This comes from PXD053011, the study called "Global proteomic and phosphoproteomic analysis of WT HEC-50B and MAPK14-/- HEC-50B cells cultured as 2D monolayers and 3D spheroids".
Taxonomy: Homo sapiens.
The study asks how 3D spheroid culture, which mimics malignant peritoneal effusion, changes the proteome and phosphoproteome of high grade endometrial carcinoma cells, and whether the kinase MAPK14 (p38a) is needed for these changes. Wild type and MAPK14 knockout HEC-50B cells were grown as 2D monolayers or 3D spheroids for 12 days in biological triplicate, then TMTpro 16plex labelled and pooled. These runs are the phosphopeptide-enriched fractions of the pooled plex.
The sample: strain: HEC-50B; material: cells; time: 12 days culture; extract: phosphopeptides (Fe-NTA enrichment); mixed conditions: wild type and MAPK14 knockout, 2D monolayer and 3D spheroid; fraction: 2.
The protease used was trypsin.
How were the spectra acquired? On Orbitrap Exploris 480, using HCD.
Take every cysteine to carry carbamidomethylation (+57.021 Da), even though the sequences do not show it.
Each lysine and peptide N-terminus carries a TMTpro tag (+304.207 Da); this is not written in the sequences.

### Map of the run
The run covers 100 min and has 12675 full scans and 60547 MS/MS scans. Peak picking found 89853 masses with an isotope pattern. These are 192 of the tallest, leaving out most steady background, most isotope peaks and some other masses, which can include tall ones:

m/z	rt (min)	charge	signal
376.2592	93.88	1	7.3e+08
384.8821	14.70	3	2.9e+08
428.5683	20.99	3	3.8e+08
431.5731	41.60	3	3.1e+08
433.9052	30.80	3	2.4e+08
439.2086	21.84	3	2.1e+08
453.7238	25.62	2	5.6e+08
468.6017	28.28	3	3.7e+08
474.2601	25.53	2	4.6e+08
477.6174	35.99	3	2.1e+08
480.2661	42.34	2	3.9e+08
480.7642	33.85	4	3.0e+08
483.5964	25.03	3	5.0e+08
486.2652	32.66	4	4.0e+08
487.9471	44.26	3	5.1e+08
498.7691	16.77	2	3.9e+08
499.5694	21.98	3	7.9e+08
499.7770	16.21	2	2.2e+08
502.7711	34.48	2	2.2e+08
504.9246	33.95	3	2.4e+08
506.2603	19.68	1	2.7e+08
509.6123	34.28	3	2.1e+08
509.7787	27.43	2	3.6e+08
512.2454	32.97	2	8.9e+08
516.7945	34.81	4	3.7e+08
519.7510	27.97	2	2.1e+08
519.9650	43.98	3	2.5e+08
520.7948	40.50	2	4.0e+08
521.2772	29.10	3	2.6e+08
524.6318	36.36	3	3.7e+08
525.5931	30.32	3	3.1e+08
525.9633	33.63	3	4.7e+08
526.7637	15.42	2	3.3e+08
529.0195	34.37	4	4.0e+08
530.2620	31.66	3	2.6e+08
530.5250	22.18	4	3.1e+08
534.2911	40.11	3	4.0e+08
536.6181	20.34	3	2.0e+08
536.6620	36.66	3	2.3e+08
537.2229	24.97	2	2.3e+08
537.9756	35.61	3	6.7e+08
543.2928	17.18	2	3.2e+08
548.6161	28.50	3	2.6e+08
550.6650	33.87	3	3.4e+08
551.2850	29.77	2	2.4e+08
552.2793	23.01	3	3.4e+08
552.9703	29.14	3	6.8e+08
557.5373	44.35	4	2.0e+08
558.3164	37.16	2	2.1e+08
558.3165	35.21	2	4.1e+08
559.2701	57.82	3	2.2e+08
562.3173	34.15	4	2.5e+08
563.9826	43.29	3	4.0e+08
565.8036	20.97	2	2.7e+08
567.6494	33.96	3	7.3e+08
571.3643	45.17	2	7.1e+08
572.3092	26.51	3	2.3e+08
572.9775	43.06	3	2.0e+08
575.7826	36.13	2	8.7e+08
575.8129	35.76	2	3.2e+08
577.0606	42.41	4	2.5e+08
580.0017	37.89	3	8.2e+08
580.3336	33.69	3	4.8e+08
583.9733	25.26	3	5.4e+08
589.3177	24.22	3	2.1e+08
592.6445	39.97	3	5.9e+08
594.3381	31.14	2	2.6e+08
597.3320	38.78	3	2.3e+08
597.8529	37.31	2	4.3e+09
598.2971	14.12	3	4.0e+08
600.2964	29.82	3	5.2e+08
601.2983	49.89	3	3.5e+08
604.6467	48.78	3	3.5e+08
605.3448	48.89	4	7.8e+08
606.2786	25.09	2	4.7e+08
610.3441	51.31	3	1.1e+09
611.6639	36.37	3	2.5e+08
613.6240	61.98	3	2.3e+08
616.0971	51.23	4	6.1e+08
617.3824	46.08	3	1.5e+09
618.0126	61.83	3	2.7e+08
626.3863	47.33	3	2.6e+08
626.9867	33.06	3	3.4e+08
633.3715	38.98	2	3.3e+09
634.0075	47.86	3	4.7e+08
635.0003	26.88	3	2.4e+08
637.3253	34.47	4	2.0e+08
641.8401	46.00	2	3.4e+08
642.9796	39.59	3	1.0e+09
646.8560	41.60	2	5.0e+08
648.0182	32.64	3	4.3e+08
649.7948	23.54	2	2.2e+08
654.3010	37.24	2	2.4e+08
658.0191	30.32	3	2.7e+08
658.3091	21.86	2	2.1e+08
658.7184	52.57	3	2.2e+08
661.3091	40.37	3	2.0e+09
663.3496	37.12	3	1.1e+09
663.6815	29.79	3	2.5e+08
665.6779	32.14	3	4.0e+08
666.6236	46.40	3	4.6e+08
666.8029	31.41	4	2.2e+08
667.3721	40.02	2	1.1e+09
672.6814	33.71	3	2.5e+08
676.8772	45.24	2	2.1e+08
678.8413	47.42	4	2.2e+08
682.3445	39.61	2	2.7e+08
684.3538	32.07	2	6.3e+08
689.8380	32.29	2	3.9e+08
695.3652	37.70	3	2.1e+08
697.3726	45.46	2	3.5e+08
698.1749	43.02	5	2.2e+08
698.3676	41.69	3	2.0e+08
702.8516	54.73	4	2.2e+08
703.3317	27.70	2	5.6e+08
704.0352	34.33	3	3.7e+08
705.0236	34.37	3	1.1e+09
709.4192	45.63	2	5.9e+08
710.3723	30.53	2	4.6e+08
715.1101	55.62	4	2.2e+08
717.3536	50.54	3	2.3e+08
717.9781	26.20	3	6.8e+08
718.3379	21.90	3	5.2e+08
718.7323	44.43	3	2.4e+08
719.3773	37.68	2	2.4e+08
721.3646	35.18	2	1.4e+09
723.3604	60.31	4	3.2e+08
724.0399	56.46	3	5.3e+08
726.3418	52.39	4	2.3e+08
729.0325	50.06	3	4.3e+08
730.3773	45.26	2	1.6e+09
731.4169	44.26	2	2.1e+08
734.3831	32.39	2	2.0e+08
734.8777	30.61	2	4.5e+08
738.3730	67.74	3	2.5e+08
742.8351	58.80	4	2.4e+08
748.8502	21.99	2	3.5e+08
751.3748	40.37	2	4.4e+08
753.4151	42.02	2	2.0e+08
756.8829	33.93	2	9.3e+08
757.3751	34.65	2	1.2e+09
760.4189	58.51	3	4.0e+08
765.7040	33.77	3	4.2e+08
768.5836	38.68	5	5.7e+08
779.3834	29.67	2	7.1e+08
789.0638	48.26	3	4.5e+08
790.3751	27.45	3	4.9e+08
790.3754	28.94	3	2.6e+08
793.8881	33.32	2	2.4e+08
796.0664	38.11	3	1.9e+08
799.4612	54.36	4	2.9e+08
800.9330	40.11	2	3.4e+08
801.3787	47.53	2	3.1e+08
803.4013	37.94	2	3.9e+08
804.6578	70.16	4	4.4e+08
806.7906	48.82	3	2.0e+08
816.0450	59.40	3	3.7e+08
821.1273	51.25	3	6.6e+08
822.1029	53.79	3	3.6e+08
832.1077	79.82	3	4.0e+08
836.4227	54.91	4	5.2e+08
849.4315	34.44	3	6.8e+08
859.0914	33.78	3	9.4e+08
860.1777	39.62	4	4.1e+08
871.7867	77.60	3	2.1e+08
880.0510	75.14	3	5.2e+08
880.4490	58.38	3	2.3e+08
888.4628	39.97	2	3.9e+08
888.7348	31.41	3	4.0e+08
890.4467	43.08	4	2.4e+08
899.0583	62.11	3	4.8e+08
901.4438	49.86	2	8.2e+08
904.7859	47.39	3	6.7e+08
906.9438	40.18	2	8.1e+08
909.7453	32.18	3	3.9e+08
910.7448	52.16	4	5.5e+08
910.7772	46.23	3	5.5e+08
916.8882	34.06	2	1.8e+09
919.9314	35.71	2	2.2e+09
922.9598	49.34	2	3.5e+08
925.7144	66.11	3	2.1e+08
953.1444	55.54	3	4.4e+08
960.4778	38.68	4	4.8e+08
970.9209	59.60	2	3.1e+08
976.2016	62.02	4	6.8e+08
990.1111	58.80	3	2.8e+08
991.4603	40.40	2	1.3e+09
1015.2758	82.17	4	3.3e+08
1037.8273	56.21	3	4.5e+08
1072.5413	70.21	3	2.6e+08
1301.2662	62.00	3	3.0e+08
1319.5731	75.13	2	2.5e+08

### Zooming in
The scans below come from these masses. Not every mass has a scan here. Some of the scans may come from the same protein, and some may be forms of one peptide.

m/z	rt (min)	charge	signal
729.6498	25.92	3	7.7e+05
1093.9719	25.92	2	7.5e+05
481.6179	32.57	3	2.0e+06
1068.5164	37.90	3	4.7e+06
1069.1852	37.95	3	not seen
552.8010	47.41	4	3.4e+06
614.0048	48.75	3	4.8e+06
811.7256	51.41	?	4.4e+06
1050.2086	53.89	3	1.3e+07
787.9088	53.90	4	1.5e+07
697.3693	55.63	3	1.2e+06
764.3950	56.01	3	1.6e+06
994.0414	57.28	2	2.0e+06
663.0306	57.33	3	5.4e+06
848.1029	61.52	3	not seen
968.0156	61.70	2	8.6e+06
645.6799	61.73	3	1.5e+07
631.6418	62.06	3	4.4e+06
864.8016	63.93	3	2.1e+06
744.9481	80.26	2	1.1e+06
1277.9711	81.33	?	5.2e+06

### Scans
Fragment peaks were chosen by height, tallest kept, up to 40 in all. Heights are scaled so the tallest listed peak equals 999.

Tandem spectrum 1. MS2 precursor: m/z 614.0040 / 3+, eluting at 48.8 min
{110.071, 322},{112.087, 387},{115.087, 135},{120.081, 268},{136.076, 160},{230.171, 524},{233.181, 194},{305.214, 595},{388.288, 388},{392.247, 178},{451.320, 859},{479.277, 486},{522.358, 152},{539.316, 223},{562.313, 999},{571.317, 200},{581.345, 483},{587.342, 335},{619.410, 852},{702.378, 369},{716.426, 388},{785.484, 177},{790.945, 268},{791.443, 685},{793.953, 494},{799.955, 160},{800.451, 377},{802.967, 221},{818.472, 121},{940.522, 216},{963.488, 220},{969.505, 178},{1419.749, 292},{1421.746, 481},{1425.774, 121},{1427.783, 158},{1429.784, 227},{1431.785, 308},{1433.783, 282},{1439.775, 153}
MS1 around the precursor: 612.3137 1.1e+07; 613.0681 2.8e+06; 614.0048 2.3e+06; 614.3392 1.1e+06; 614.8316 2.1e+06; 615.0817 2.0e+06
ID: SFYVRPS[Phospho]PAK - 99%
Protein: Telomeric repeat-binding factor 2-interacting protein 1 (TERF2IP, Q9NYB0)
Assignments: b(7)-H3PO4^2+ (562.313), y(1) (451.320), y(3) (619.410), tag ion (305.214), b(5)^2+ (479.277), prec-H3PO4^3+ (581.345), immonium R-NH3 (112.087), b(3) (702.378), immonium F (120.081), b(2) (539.316), b(5)-NH3 (940.522), b(1) (392.247), y(5)-H3PO4 (785.484), immonium Y (136.076), y(2) (522.358)

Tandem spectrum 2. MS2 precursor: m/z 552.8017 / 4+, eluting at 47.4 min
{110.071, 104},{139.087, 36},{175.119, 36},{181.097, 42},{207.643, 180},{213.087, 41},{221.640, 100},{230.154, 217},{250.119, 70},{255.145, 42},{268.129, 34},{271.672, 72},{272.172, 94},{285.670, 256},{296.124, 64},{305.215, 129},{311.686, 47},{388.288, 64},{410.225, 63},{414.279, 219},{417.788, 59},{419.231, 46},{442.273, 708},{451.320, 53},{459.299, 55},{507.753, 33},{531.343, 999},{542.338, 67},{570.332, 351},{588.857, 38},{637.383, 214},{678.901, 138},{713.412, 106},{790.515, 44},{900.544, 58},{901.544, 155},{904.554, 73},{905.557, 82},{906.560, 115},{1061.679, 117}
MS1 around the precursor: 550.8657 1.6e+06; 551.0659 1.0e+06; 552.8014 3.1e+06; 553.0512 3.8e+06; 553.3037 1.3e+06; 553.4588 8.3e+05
ID: HQPST[Phospho]PDPFLKPR - 95% or HQPS[Phospho]TPDPFLKPR - 5%
Too few site-determining ions to place the modification firmly.
Protein: Histone-lysine N-methyltransferase 2D (KMT2D, O14686)
Assignments (best match): y(6)^2+ (531.343), b(1) (442.273), b(2) (570.332), b(2)^2+ (285.670), a(1) (414.279), y(8)^2+ (637.383), y(9)-H3PO4^2+ (678.901), tag ion (305.215), y(6) (1061.679), immonium H (110.071), b(1)^2+ (221.640), y(2) (272.172), a(2) (542.338), b(5)-H3PO4^2+ (419.231), int(PFLK) (790.515), y(2)-NH3 (255.145), int(PD) (213.087), y(7)^2+ (588.857), y(1) (175.119)

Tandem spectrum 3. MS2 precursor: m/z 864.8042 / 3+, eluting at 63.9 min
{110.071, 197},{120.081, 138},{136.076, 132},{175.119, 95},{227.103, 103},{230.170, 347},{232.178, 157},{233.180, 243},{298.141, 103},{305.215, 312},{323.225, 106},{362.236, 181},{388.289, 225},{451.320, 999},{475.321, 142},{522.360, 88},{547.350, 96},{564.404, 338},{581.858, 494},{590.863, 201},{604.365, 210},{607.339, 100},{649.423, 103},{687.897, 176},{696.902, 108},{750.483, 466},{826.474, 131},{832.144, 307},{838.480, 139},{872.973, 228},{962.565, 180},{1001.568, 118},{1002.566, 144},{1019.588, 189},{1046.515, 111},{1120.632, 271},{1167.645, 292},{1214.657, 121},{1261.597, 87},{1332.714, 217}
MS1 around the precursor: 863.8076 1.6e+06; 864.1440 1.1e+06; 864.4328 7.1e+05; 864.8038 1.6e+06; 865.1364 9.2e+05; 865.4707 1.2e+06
ID: GLEGKS[Phospho]PDTGPDWLK - 99%
Protein: Histone-lysine N-methyltransferase 2D (KMT2D, O14686)
Assignments: y(1) (451.320), b(6)-H3PO4^2+ (581.858), y(3) (750.483), y(2) (564.404), tag ion (305.215), prec-H3PO4^3+ (832.144), y(7) (1120.632), b(12)-H3PO4^2+ (872.973), y(9) (1332.714), b(3) (604.365), y(6) (1019.588), b(1) (362.236), y(5) (962.565), b(8)-H3PO4^2+ (687.897), y(6)-NH3 (1002.566), b(2) (475.321), y(6)-H2O (1001.568), b(5)^2+ (547.350)

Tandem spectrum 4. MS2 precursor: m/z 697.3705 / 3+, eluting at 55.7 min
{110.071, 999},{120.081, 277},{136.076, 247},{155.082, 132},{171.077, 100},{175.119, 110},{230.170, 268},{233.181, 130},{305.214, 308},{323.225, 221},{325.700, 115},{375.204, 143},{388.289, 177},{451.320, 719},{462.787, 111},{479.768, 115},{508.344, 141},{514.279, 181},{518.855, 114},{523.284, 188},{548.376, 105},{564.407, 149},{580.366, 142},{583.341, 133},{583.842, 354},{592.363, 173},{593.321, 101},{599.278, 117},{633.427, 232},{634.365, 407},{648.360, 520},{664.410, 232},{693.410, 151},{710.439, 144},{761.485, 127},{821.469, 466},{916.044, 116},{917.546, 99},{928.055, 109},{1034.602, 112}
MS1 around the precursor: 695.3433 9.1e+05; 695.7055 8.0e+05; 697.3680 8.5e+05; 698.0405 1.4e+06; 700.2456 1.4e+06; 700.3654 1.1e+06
ID: SSLTQHSWQS[Phospho]LK - 70% or SSLTQHS[Phospho]WQSLK - 25%
Too few site-determining ions to place the modification firmly.
Protein: Telomeric repeat-binding factor 2-interacting protein 1 (TERF2IP, Q9NYB0)
Assignments (best match): immonium H (110.071), y(1) (451.320), b(5) (821.469), tag ion (305.214), y(3)-H3PO4 (633.427), b(7)^2+ (523.284), b(7)-H2O^2+ (514.279), b(3) (592.363), b(4) (693.410), y(2) (564.407), y(4)-H3PO4 (761.485), b(6)^2+ (479.768), y(6)-H3PO4 (1034.602)

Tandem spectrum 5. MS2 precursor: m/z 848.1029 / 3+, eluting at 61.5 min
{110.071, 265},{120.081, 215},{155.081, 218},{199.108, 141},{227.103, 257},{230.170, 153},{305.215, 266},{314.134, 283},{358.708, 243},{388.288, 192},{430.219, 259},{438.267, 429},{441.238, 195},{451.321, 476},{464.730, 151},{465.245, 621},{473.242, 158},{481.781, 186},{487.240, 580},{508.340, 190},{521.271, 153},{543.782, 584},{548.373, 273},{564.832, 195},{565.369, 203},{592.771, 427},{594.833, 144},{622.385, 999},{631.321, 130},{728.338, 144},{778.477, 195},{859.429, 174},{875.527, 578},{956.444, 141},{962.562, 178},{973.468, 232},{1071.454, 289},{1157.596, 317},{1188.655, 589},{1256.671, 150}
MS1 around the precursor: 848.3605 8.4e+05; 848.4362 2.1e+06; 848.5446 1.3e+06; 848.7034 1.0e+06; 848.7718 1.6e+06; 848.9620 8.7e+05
ID: CPS[Phospho]LDNLAVPESPGVGGGK - 99%
Protein: Histone-lysine N-methyltransferase 2D (KMT2D, O14686)
Assignments: y(4) (622.385), b(1) (465.245), y(10) (1188.655), y(7) (875.527), y(1) (451.321), y(7)^2+ (438.267), b(8)-H3PO4 (1157.596), b(6) (1071.454), int(PES) (314.134), tag ion (305.215), int(PE) (227.103), b(6)-H3PO4 (973.468), int(PG) (155.081), y(3) (565.369), y(6) (778.477), y(2) (508.340), y(8)^2+ (481.781), y(8) (962.562), b(5)-H3PO4 (859.429), b(9)-H3PO4 (1256.671), y(10)^2+ (594.833), int(PE-CO) (199.108), b(3)-H3PO4 (631.321)

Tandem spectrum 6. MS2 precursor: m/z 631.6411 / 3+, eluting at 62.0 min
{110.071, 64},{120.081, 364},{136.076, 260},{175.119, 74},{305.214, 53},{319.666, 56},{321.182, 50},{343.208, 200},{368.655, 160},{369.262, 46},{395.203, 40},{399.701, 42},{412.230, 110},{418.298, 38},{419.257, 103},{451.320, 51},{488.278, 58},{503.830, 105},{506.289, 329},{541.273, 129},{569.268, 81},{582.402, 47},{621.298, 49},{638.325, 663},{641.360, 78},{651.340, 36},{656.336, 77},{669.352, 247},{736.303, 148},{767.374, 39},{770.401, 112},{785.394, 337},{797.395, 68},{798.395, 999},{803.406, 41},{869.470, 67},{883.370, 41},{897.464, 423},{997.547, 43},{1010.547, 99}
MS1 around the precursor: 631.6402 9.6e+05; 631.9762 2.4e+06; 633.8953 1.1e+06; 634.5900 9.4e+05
ID: NSYEVLFPES[Phospho]PAR - 99%
Protein: Histone-lysine N-methyltransferase 2D (KMT2D, O14686)
Assignments: b(4) (798.395), y(6)-H3PO4 (638.325), b(5) (897.464), immonium F (120.081), y(7)-H3PO4 (785.394), b(2) (506.289), immonium Y (136.076), b(3) (669.352), y(3) (343.208), y(6)^2+ (368.655), y(6) (736.303), y(5)-H3PO4 (541.273), a(4) (770.401), y(4)-H3PO4 (412.230), b(1) (419.257), b(6) (1010.547), a(3) (641.360), y(1) (175.119), a(5) (869.470), b(2)-H2O (488.278), y(6)-H3PO4^2+ (319.666), tag ion (305.214), y(9)-H3PO4 (997.547), y(7) (883.370), b(3)-H2O (651.340)

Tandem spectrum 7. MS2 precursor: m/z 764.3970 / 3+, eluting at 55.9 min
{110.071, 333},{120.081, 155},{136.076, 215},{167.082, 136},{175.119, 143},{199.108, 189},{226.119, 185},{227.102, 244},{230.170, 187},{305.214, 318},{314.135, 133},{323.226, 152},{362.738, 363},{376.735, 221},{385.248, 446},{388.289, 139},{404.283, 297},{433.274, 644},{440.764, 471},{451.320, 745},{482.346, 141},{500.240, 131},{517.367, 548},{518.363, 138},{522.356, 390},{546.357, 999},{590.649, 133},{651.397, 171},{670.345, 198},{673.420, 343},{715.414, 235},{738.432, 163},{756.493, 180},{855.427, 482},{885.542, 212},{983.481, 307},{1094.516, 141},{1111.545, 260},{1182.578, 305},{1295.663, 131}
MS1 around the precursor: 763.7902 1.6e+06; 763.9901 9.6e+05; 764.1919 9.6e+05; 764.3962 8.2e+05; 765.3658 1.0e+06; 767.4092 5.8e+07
ID: VLSS[Phospho]PQLAQQGQGLMGHR - 80% or VLS[Phospho]SPQLAQQGQGLMGHR - 20%
Too few site-determining ions to place the modification firmly.
Protein: Histone-lysine N-methyltransferase 2D (KMT2D, O14686)
Assignments (best match): b(2) (517.367), y(8) (855.427), b(4)-H3PO4 (673.420), immonium H (110.071), tag ion (305.214), y(9) (983.481), y(11) (1182.578), b(1) (404.283), y(10) (1111.545), y(6) (670.345), y(1) (175.119), y(10)-NH3 (1094.516), y(4) (500.240), y(12) (1295.663)

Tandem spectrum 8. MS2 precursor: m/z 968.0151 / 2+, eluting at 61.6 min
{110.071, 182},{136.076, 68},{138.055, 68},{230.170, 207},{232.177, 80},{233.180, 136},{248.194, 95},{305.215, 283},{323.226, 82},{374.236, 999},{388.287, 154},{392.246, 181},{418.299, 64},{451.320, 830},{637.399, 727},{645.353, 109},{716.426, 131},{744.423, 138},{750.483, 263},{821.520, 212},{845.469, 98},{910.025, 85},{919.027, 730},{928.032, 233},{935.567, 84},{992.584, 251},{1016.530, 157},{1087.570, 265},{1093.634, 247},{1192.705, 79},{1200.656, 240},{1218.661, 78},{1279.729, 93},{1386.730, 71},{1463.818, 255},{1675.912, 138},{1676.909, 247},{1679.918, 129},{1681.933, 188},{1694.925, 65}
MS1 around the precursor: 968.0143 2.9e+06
ID: S[Phospho]PSSVTGNALWK - 95%
Protein: Telomeric repeat-binding factor 2-interacting protein 1 (TERF2IP, Q9NYB0)
Assignments: y(1) (451.320), prec-H3PO4^2+ (919.027), y(2) (637.399), tag ion (305.215), b(9)-H3PO4 (1087.570), y(3) (750.483), y(11) (1463.818), y(6) (992.584), y(7) (1093.634), b(10)-H3PO4 (1200.656), y(4) (821.520), b(8)-H3PO4 (1016.530), b(5)-H3PO4 (744.423), b(4)-H3PO4 (645.353), b(6)-H3PO4 (845.469), y(9) (1279.729), y(5) (935.567), y(8) (1192.705), b(11)-H3PO4 (1386.730)

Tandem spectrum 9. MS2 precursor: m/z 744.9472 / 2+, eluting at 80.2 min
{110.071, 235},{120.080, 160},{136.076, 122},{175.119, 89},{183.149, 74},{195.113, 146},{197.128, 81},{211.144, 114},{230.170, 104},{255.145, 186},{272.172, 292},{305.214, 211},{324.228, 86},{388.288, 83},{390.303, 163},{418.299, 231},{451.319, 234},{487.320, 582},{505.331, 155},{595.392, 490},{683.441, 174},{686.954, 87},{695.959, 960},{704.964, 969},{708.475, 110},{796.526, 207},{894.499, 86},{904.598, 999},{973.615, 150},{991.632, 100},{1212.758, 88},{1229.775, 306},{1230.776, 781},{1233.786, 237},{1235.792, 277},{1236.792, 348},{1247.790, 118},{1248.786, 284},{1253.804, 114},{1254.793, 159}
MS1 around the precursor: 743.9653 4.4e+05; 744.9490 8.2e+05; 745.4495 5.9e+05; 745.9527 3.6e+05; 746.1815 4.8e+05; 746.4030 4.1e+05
ID: LS[Phospho]PVIPLIPR - 99%
Protein: Histone-lysine N-methyltransferase 2D (KMT2D, O14686)
Assignments: y(8) (904.598), prec-H3PO4^2+ (695.959), b(2)-H3PO4 (487.320), y(5) (595.392), y(2) (272.172), b(1) (418.299), tag ion (305.214), b(5)-H3PO4 (796.526), y(2)-NH3 (255.145), b(4)-H3PO4 (683.441), a(1) (390.303), y(9)-H3PO4 (973.615), int(IP) (211.144), y(6) (708.475), y(1) (175.119), int(IPL) (324.228), b(5) (894.499), int(PV) (197.128), int(IP-CO) (183.149)

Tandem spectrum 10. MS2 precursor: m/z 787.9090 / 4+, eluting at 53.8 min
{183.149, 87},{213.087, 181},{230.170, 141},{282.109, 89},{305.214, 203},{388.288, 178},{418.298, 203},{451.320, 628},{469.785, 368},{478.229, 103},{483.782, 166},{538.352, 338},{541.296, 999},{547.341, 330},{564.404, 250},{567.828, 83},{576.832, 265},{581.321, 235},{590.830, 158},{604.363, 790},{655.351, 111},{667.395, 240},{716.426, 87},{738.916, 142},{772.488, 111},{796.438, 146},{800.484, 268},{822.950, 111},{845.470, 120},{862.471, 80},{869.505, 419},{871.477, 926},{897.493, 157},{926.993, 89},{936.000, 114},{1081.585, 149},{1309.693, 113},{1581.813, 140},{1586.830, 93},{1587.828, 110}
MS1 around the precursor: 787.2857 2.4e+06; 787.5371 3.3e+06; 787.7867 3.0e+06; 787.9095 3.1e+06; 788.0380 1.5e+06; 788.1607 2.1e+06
ID: LEGPVS[Phospho]PDVEPGKEETEESK - 99%
Protein: Histone-lysine N-methyltransferase 2D (KMT2D, O14686)
Assignments: y(10)^2+ (871.477), b(3) (604.363), y(1) (451.320), b(6)-H3PO4 (869.505), y(2) (538.352), b(2) (547.341), b(5) (800.484), y(3) (667.395), y(10)^3+ (581.321), tag ion (305.214), b(1) (418.298), int(PD) (213.087), y(5) (897.493), b(8)-H3PO4 (1081.585), y(4) (796.438), int(PGKEE) (845.470), y(11)^2+ (936.000), b(10)-H3PO4 (1309.693), a(5) (772.488), y(9)^2+ (822.950), y(11)-H2O^2+ (926.993), int(EPGK) (716.426), y(10)-H2O^2+ (862.471)

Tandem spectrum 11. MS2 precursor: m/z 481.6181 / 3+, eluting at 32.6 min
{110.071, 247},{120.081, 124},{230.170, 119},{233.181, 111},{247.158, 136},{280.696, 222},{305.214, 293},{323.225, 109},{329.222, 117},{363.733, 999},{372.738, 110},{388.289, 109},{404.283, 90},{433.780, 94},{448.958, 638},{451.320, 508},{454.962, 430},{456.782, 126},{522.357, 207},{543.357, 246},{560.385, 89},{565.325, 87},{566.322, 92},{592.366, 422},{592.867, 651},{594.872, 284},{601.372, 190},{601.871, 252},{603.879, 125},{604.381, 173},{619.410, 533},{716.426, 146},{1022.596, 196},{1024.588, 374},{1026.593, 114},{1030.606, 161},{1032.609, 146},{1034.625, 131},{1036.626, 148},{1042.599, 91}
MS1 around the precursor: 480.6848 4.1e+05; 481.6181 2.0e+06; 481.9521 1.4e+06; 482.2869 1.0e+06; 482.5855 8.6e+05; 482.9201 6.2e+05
Compared with scan 1, the neutral mass is about 397.16 Da lighter. The peaks in common include scan 1's y(1), y(2) and y(3). Moved by the same mass, divided by the ion's charge: scan 1's b(5)^2+ to 280.696 (b(2)^2+ here).
ID: VRPS[Phospho]PAK - 99%
Protein: Telomeric repeat-binding factor 2-interacting protein 1 (TERF2IP, Q9NYB0)
Assignments: b(4)-H3PO4^2+ (363.733), prec-H3PO4^3+ (448.958), y(3) (619.410), y(1) (451.320), tag ion (305.214), b(2)-NH3 (543.357), b(2)^2+ (280.696), y(2) (522.357), b(3)^2+ (329.222), b(1) (404.283), b(2) (560.385)

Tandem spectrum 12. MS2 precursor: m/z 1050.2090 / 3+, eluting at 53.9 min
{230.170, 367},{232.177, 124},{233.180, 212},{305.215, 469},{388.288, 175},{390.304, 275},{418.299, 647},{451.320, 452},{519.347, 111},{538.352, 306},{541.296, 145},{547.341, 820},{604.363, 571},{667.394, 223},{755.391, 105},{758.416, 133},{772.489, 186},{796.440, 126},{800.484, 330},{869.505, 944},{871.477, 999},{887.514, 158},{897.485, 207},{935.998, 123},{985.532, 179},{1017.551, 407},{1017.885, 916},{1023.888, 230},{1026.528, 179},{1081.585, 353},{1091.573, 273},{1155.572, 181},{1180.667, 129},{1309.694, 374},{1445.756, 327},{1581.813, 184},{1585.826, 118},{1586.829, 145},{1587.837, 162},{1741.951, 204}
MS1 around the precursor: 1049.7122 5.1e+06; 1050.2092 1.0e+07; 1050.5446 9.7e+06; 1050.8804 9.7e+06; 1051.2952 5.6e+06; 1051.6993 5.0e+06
The same neutral mass as scan 10, at another charge and at about the same time. The peaks in common include scan 10's b(5), y(1), y(2), y(3), y(4), y(5), y(10)^2+ and y(11)^2+.
ID: LEGPVS[Phospho]PDVEPGKEETEESK - 99%
Protein: Histone-lysine N-methyltransferase 2D (KMT2D, O14686)
Assignments: y(10)^2+ (871.477), b(6)-H3PO4 (869.505), prec-H3PO4^3+ 13C (1017.885), b(2) (547.341), b(1) (418.299), b(3) (604.363), tag ion (305.215), y(1) (451.320), prec-H3PO4^3+ (1017.551), b(10)-H3PO4 (1309.694), b(8)-H3PO4 (1081.585), b(5) (800.484), y(2) (538.352), a(1) (390.304), y(14)^2+ (1091.573), y(3) (667.394), y(5) (897.485), y(10) (1741.951), a(5) (772.489), y(7) (1155.572), y(12)^2+ (985.532), y(6) (1026.528), y(4) (796.440), y(11)^2+ (935.998), a(2) (519.347)

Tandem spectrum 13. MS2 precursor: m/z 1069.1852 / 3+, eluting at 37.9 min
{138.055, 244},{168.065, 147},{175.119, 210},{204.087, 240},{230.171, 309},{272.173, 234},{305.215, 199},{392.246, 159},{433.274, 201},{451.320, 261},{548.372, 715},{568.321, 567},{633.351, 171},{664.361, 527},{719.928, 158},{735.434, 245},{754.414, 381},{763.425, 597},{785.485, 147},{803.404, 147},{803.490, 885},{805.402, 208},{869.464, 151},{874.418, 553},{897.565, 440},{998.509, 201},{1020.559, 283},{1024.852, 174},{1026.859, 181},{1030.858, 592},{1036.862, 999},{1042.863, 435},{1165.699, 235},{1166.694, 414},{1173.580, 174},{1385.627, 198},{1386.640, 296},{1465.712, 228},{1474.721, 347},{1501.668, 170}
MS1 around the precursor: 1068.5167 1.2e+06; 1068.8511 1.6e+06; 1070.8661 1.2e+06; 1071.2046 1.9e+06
ID: SASNVPSGKSTDEEEEAQT[Phospho]PQAPR as its M+2 isotope - 85%
Protein: REST corepressor 3 (RCOR3, Q9P2K3)
Assignments: b(5) (763.425), y(5) (568.321), b(4) (664.361), a(5) (735.434), y(2) (272.173), y(1) (175.119), tag ion (305.215), b(1) (392.246)

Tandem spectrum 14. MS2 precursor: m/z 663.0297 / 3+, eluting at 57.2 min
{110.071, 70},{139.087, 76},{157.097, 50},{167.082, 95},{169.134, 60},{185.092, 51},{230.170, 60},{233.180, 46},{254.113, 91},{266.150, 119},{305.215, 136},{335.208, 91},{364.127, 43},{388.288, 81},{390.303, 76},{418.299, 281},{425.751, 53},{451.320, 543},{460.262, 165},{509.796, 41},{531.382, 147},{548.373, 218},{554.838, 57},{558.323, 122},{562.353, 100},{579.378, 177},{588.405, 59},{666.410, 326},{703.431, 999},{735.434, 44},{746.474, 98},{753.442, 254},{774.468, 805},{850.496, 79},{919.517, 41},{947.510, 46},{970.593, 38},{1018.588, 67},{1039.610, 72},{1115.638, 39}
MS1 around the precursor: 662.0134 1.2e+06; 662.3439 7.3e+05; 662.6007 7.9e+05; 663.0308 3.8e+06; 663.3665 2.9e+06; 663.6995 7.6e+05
ID: LLGDAPVS[Phospho]PSSQK - 99%
Protein: Telomeric repeat-binding factor 2-interacting protein 1 (TERF2IP, Q9NYB0)
Assignments: b(4) (703.431), b(5) (774.468), y(1) (451.320), y(3) (666.410), b(1) (418.299), y(4) (753.442), y(2) (579.378), y(6)-H3PO4^2+ (460.262), b(2) (531.382), tag ion (305.215), y(8)-H3PO4^2+ (558.323), y(2)-NH3 (562.353), a(5) (746.474), int(PS-H2O) (167.082), y(5) (850.496), a(1) (390.303), b(8)-H3PO4 (1039.610), y(7)-H3PO4 (1018.588), b(3) (588.405), y(5)^2+ (425.751), int(PS) (185.092), int(PS-CO) (157.097), y(4)-H2O (735.434), int(PVS[Phospho]) (364.127), y(6)-H3PO4 (919.517), y(7)-H3PO4^2+ (509.796), y(8)-H3PO4 (1115.638), b(7) (970.593)

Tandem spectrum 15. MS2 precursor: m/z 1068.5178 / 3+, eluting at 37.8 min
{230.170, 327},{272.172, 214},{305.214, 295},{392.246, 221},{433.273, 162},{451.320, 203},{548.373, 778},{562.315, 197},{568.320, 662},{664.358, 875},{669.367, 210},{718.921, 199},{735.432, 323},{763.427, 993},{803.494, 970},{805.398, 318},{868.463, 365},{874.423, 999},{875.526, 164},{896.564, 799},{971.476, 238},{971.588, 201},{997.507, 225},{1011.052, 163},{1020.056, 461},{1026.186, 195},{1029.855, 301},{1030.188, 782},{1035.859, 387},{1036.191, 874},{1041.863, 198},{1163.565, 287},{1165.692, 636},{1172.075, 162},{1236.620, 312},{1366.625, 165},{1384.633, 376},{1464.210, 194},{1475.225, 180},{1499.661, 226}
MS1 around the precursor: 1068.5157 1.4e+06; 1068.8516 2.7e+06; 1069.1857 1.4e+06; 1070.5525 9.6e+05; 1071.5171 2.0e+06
ID: SASNVPSGKS[Phospho]TDEEEEAQTPQAPR - 55% or SASNVPSGKST[Phospho]DEEEEAQTPQAPR - 25% or SASNVPS[Phospho]GKSTDEEEEAQTPQAPR - 5%
Too few site-determining ions to place the modification firmly.
Protein: REST corepressor 3 (RCOR3, Q9P2K3)
Assignments (best match): b(5) (763.427), b(4) (664.358), prec-H3PO4^3+ 13C (1036.191), y(5) (568.320), prec-H3PO4^3+ (1035.859), y(12) (1384.633), y(8) (868.463), a(5) (735.432), tag ion (305.214), y(13) (1499.661), y(9) (997.507), b(1) (392.246), y(2) (272.172), y(6) (669.367), b(9)^2+ (718.921), y(12)-H2O (1366.625), y(19)-H3PO4^2+ (1172.075)

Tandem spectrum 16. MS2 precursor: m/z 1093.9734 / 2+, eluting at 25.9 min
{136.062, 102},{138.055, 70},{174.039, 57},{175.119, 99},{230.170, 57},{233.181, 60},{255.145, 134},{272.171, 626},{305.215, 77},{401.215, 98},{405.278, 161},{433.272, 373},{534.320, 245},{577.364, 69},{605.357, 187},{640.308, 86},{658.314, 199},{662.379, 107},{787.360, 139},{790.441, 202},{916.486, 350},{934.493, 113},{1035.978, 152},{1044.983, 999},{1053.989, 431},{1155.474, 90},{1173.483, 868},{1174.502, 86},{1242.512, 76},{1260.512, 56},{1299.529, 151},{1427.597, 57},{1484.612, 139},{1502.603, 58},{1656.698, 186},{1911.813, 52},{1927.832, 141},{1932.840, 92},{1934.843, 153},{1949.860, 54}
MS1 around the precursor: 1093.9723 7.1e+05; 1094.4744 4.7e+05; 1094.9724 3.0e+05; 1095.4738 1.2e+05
ID: QTAGQGS[Phospho]PCEEQEEPR - 99%
Protein: Histone-lysine N-methyltransferase 2D (KMT2D, O14686)
Assignments: prec-H3PO4^2+ (1044.983), y(9) (1173.483), y(2) (272.171), b(1) (433.272), b(7)-H3PO4 (916.486), b(2) (534.320), b(5) (790.441), y(5) (658.314), b(3) (605.357), y(15)-H3PO4 (1656.698), a(1) (405.278), y(11)-H3PO4 (1299.529), y(13)-H3PO4 (1484.612), y(6) (787.360), y(2)-NH3 (255.145), b(4) (662.379), y(1) (175.119), y(3) (401.215), y(9)-H2O (1155.474), y(5)-H2O (640.308), tag ion (305.215), y(10)-H3PO4 (1242.512), a(3) (577.364), y(12)-H3PO4 (1427.597)

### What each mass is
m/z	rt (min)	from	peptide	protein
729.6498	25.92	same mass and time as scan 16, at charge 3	QTAGQGS[Phospho]PCEEQEEPR	KMT2D
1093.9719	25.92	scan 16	QTAGQGS[Phospho]PCEEQEEPR	KMT2D
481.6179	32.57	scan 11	VRPS[Phospho]PAK	TERF2IP
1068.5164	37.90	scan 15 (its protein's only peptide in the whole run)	SASNVPSGKS[Phospho]TDEEEEAQTPQAPR (site uncertain)	RCOR3 (rests on one peptide)
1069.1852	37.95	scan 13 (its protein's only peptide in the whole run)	SASNVPSGKSTDEEEEAQT[Phospho]PQAPR as its M+2 isotope	RCOR3 (rests on one peptide)
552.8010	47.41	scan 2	HQPST[Phospho]PDPFLKPR (site uncertain)	KMT2D
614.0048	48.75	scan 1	SFYVRPS[Phospho]PAK	TERF2IP
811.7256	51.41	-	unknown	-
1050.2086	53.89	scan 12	LEGPVS[Phospho]PDVEPGKEETEESK	KMT2D
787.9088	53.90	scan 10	LEGPVS[Phospho]PDVEPGKEETEESK	KMT2D
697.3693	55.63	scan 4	SSLTQHSWQS[Phospho]LK (site uncertain)	TERF2IP
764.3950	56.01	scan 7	VLSS[Phospho]PQLAQQGQGLMGHR (site uncertain)	KMT2D
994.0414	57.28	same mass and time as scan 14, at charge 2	LLGDAPVS[Phospho]PSSQK	TERF2IP
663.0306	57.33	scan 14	LLGDAPVS[Phospho]PSSQK	TERF2IP
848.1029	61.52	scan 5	CPS[Phospho]LDNLAVPESPGVGGGK	KMT2D
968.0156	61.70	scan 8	S[Phospho]PSSVTGNALWK	TERF2IP
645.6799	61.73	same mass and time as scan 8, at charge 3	S[Phospho]PSSVTGNALWK	TERF2IP
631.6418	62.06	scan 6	NSYEVLFPES[Phospho]PAR	KMT2D
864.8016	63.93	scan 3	GLEGKS[Phospho]PDTGPDWLK	KMT2D
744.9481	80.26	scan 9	LS[Phospho]PVIPLIPR	KMT2D
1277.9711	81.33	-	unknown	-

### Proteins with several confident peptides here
- Scans 1, 4, 8, 11 and 14: 5 peptides of Telomeric repeat-binding factor 2-interacting protein 1 (TERF2IP, Q9NYB0). These scans cover residues 30-39, 154-165, 170-181 and 196-208 of its 399 residues.
- Scans 2, 3, 5, 6, 7, 9, 10, 12 and 16: 8 peptides of Histone-lysine N-methyltransferase 2D (KMT2D, O14686). These scans cover residues 1174-1189, 1666-1685, 2236-2267, 3834-3851, 4737-4746, 4813-4825 and 4844-4858 of its 5537 residues.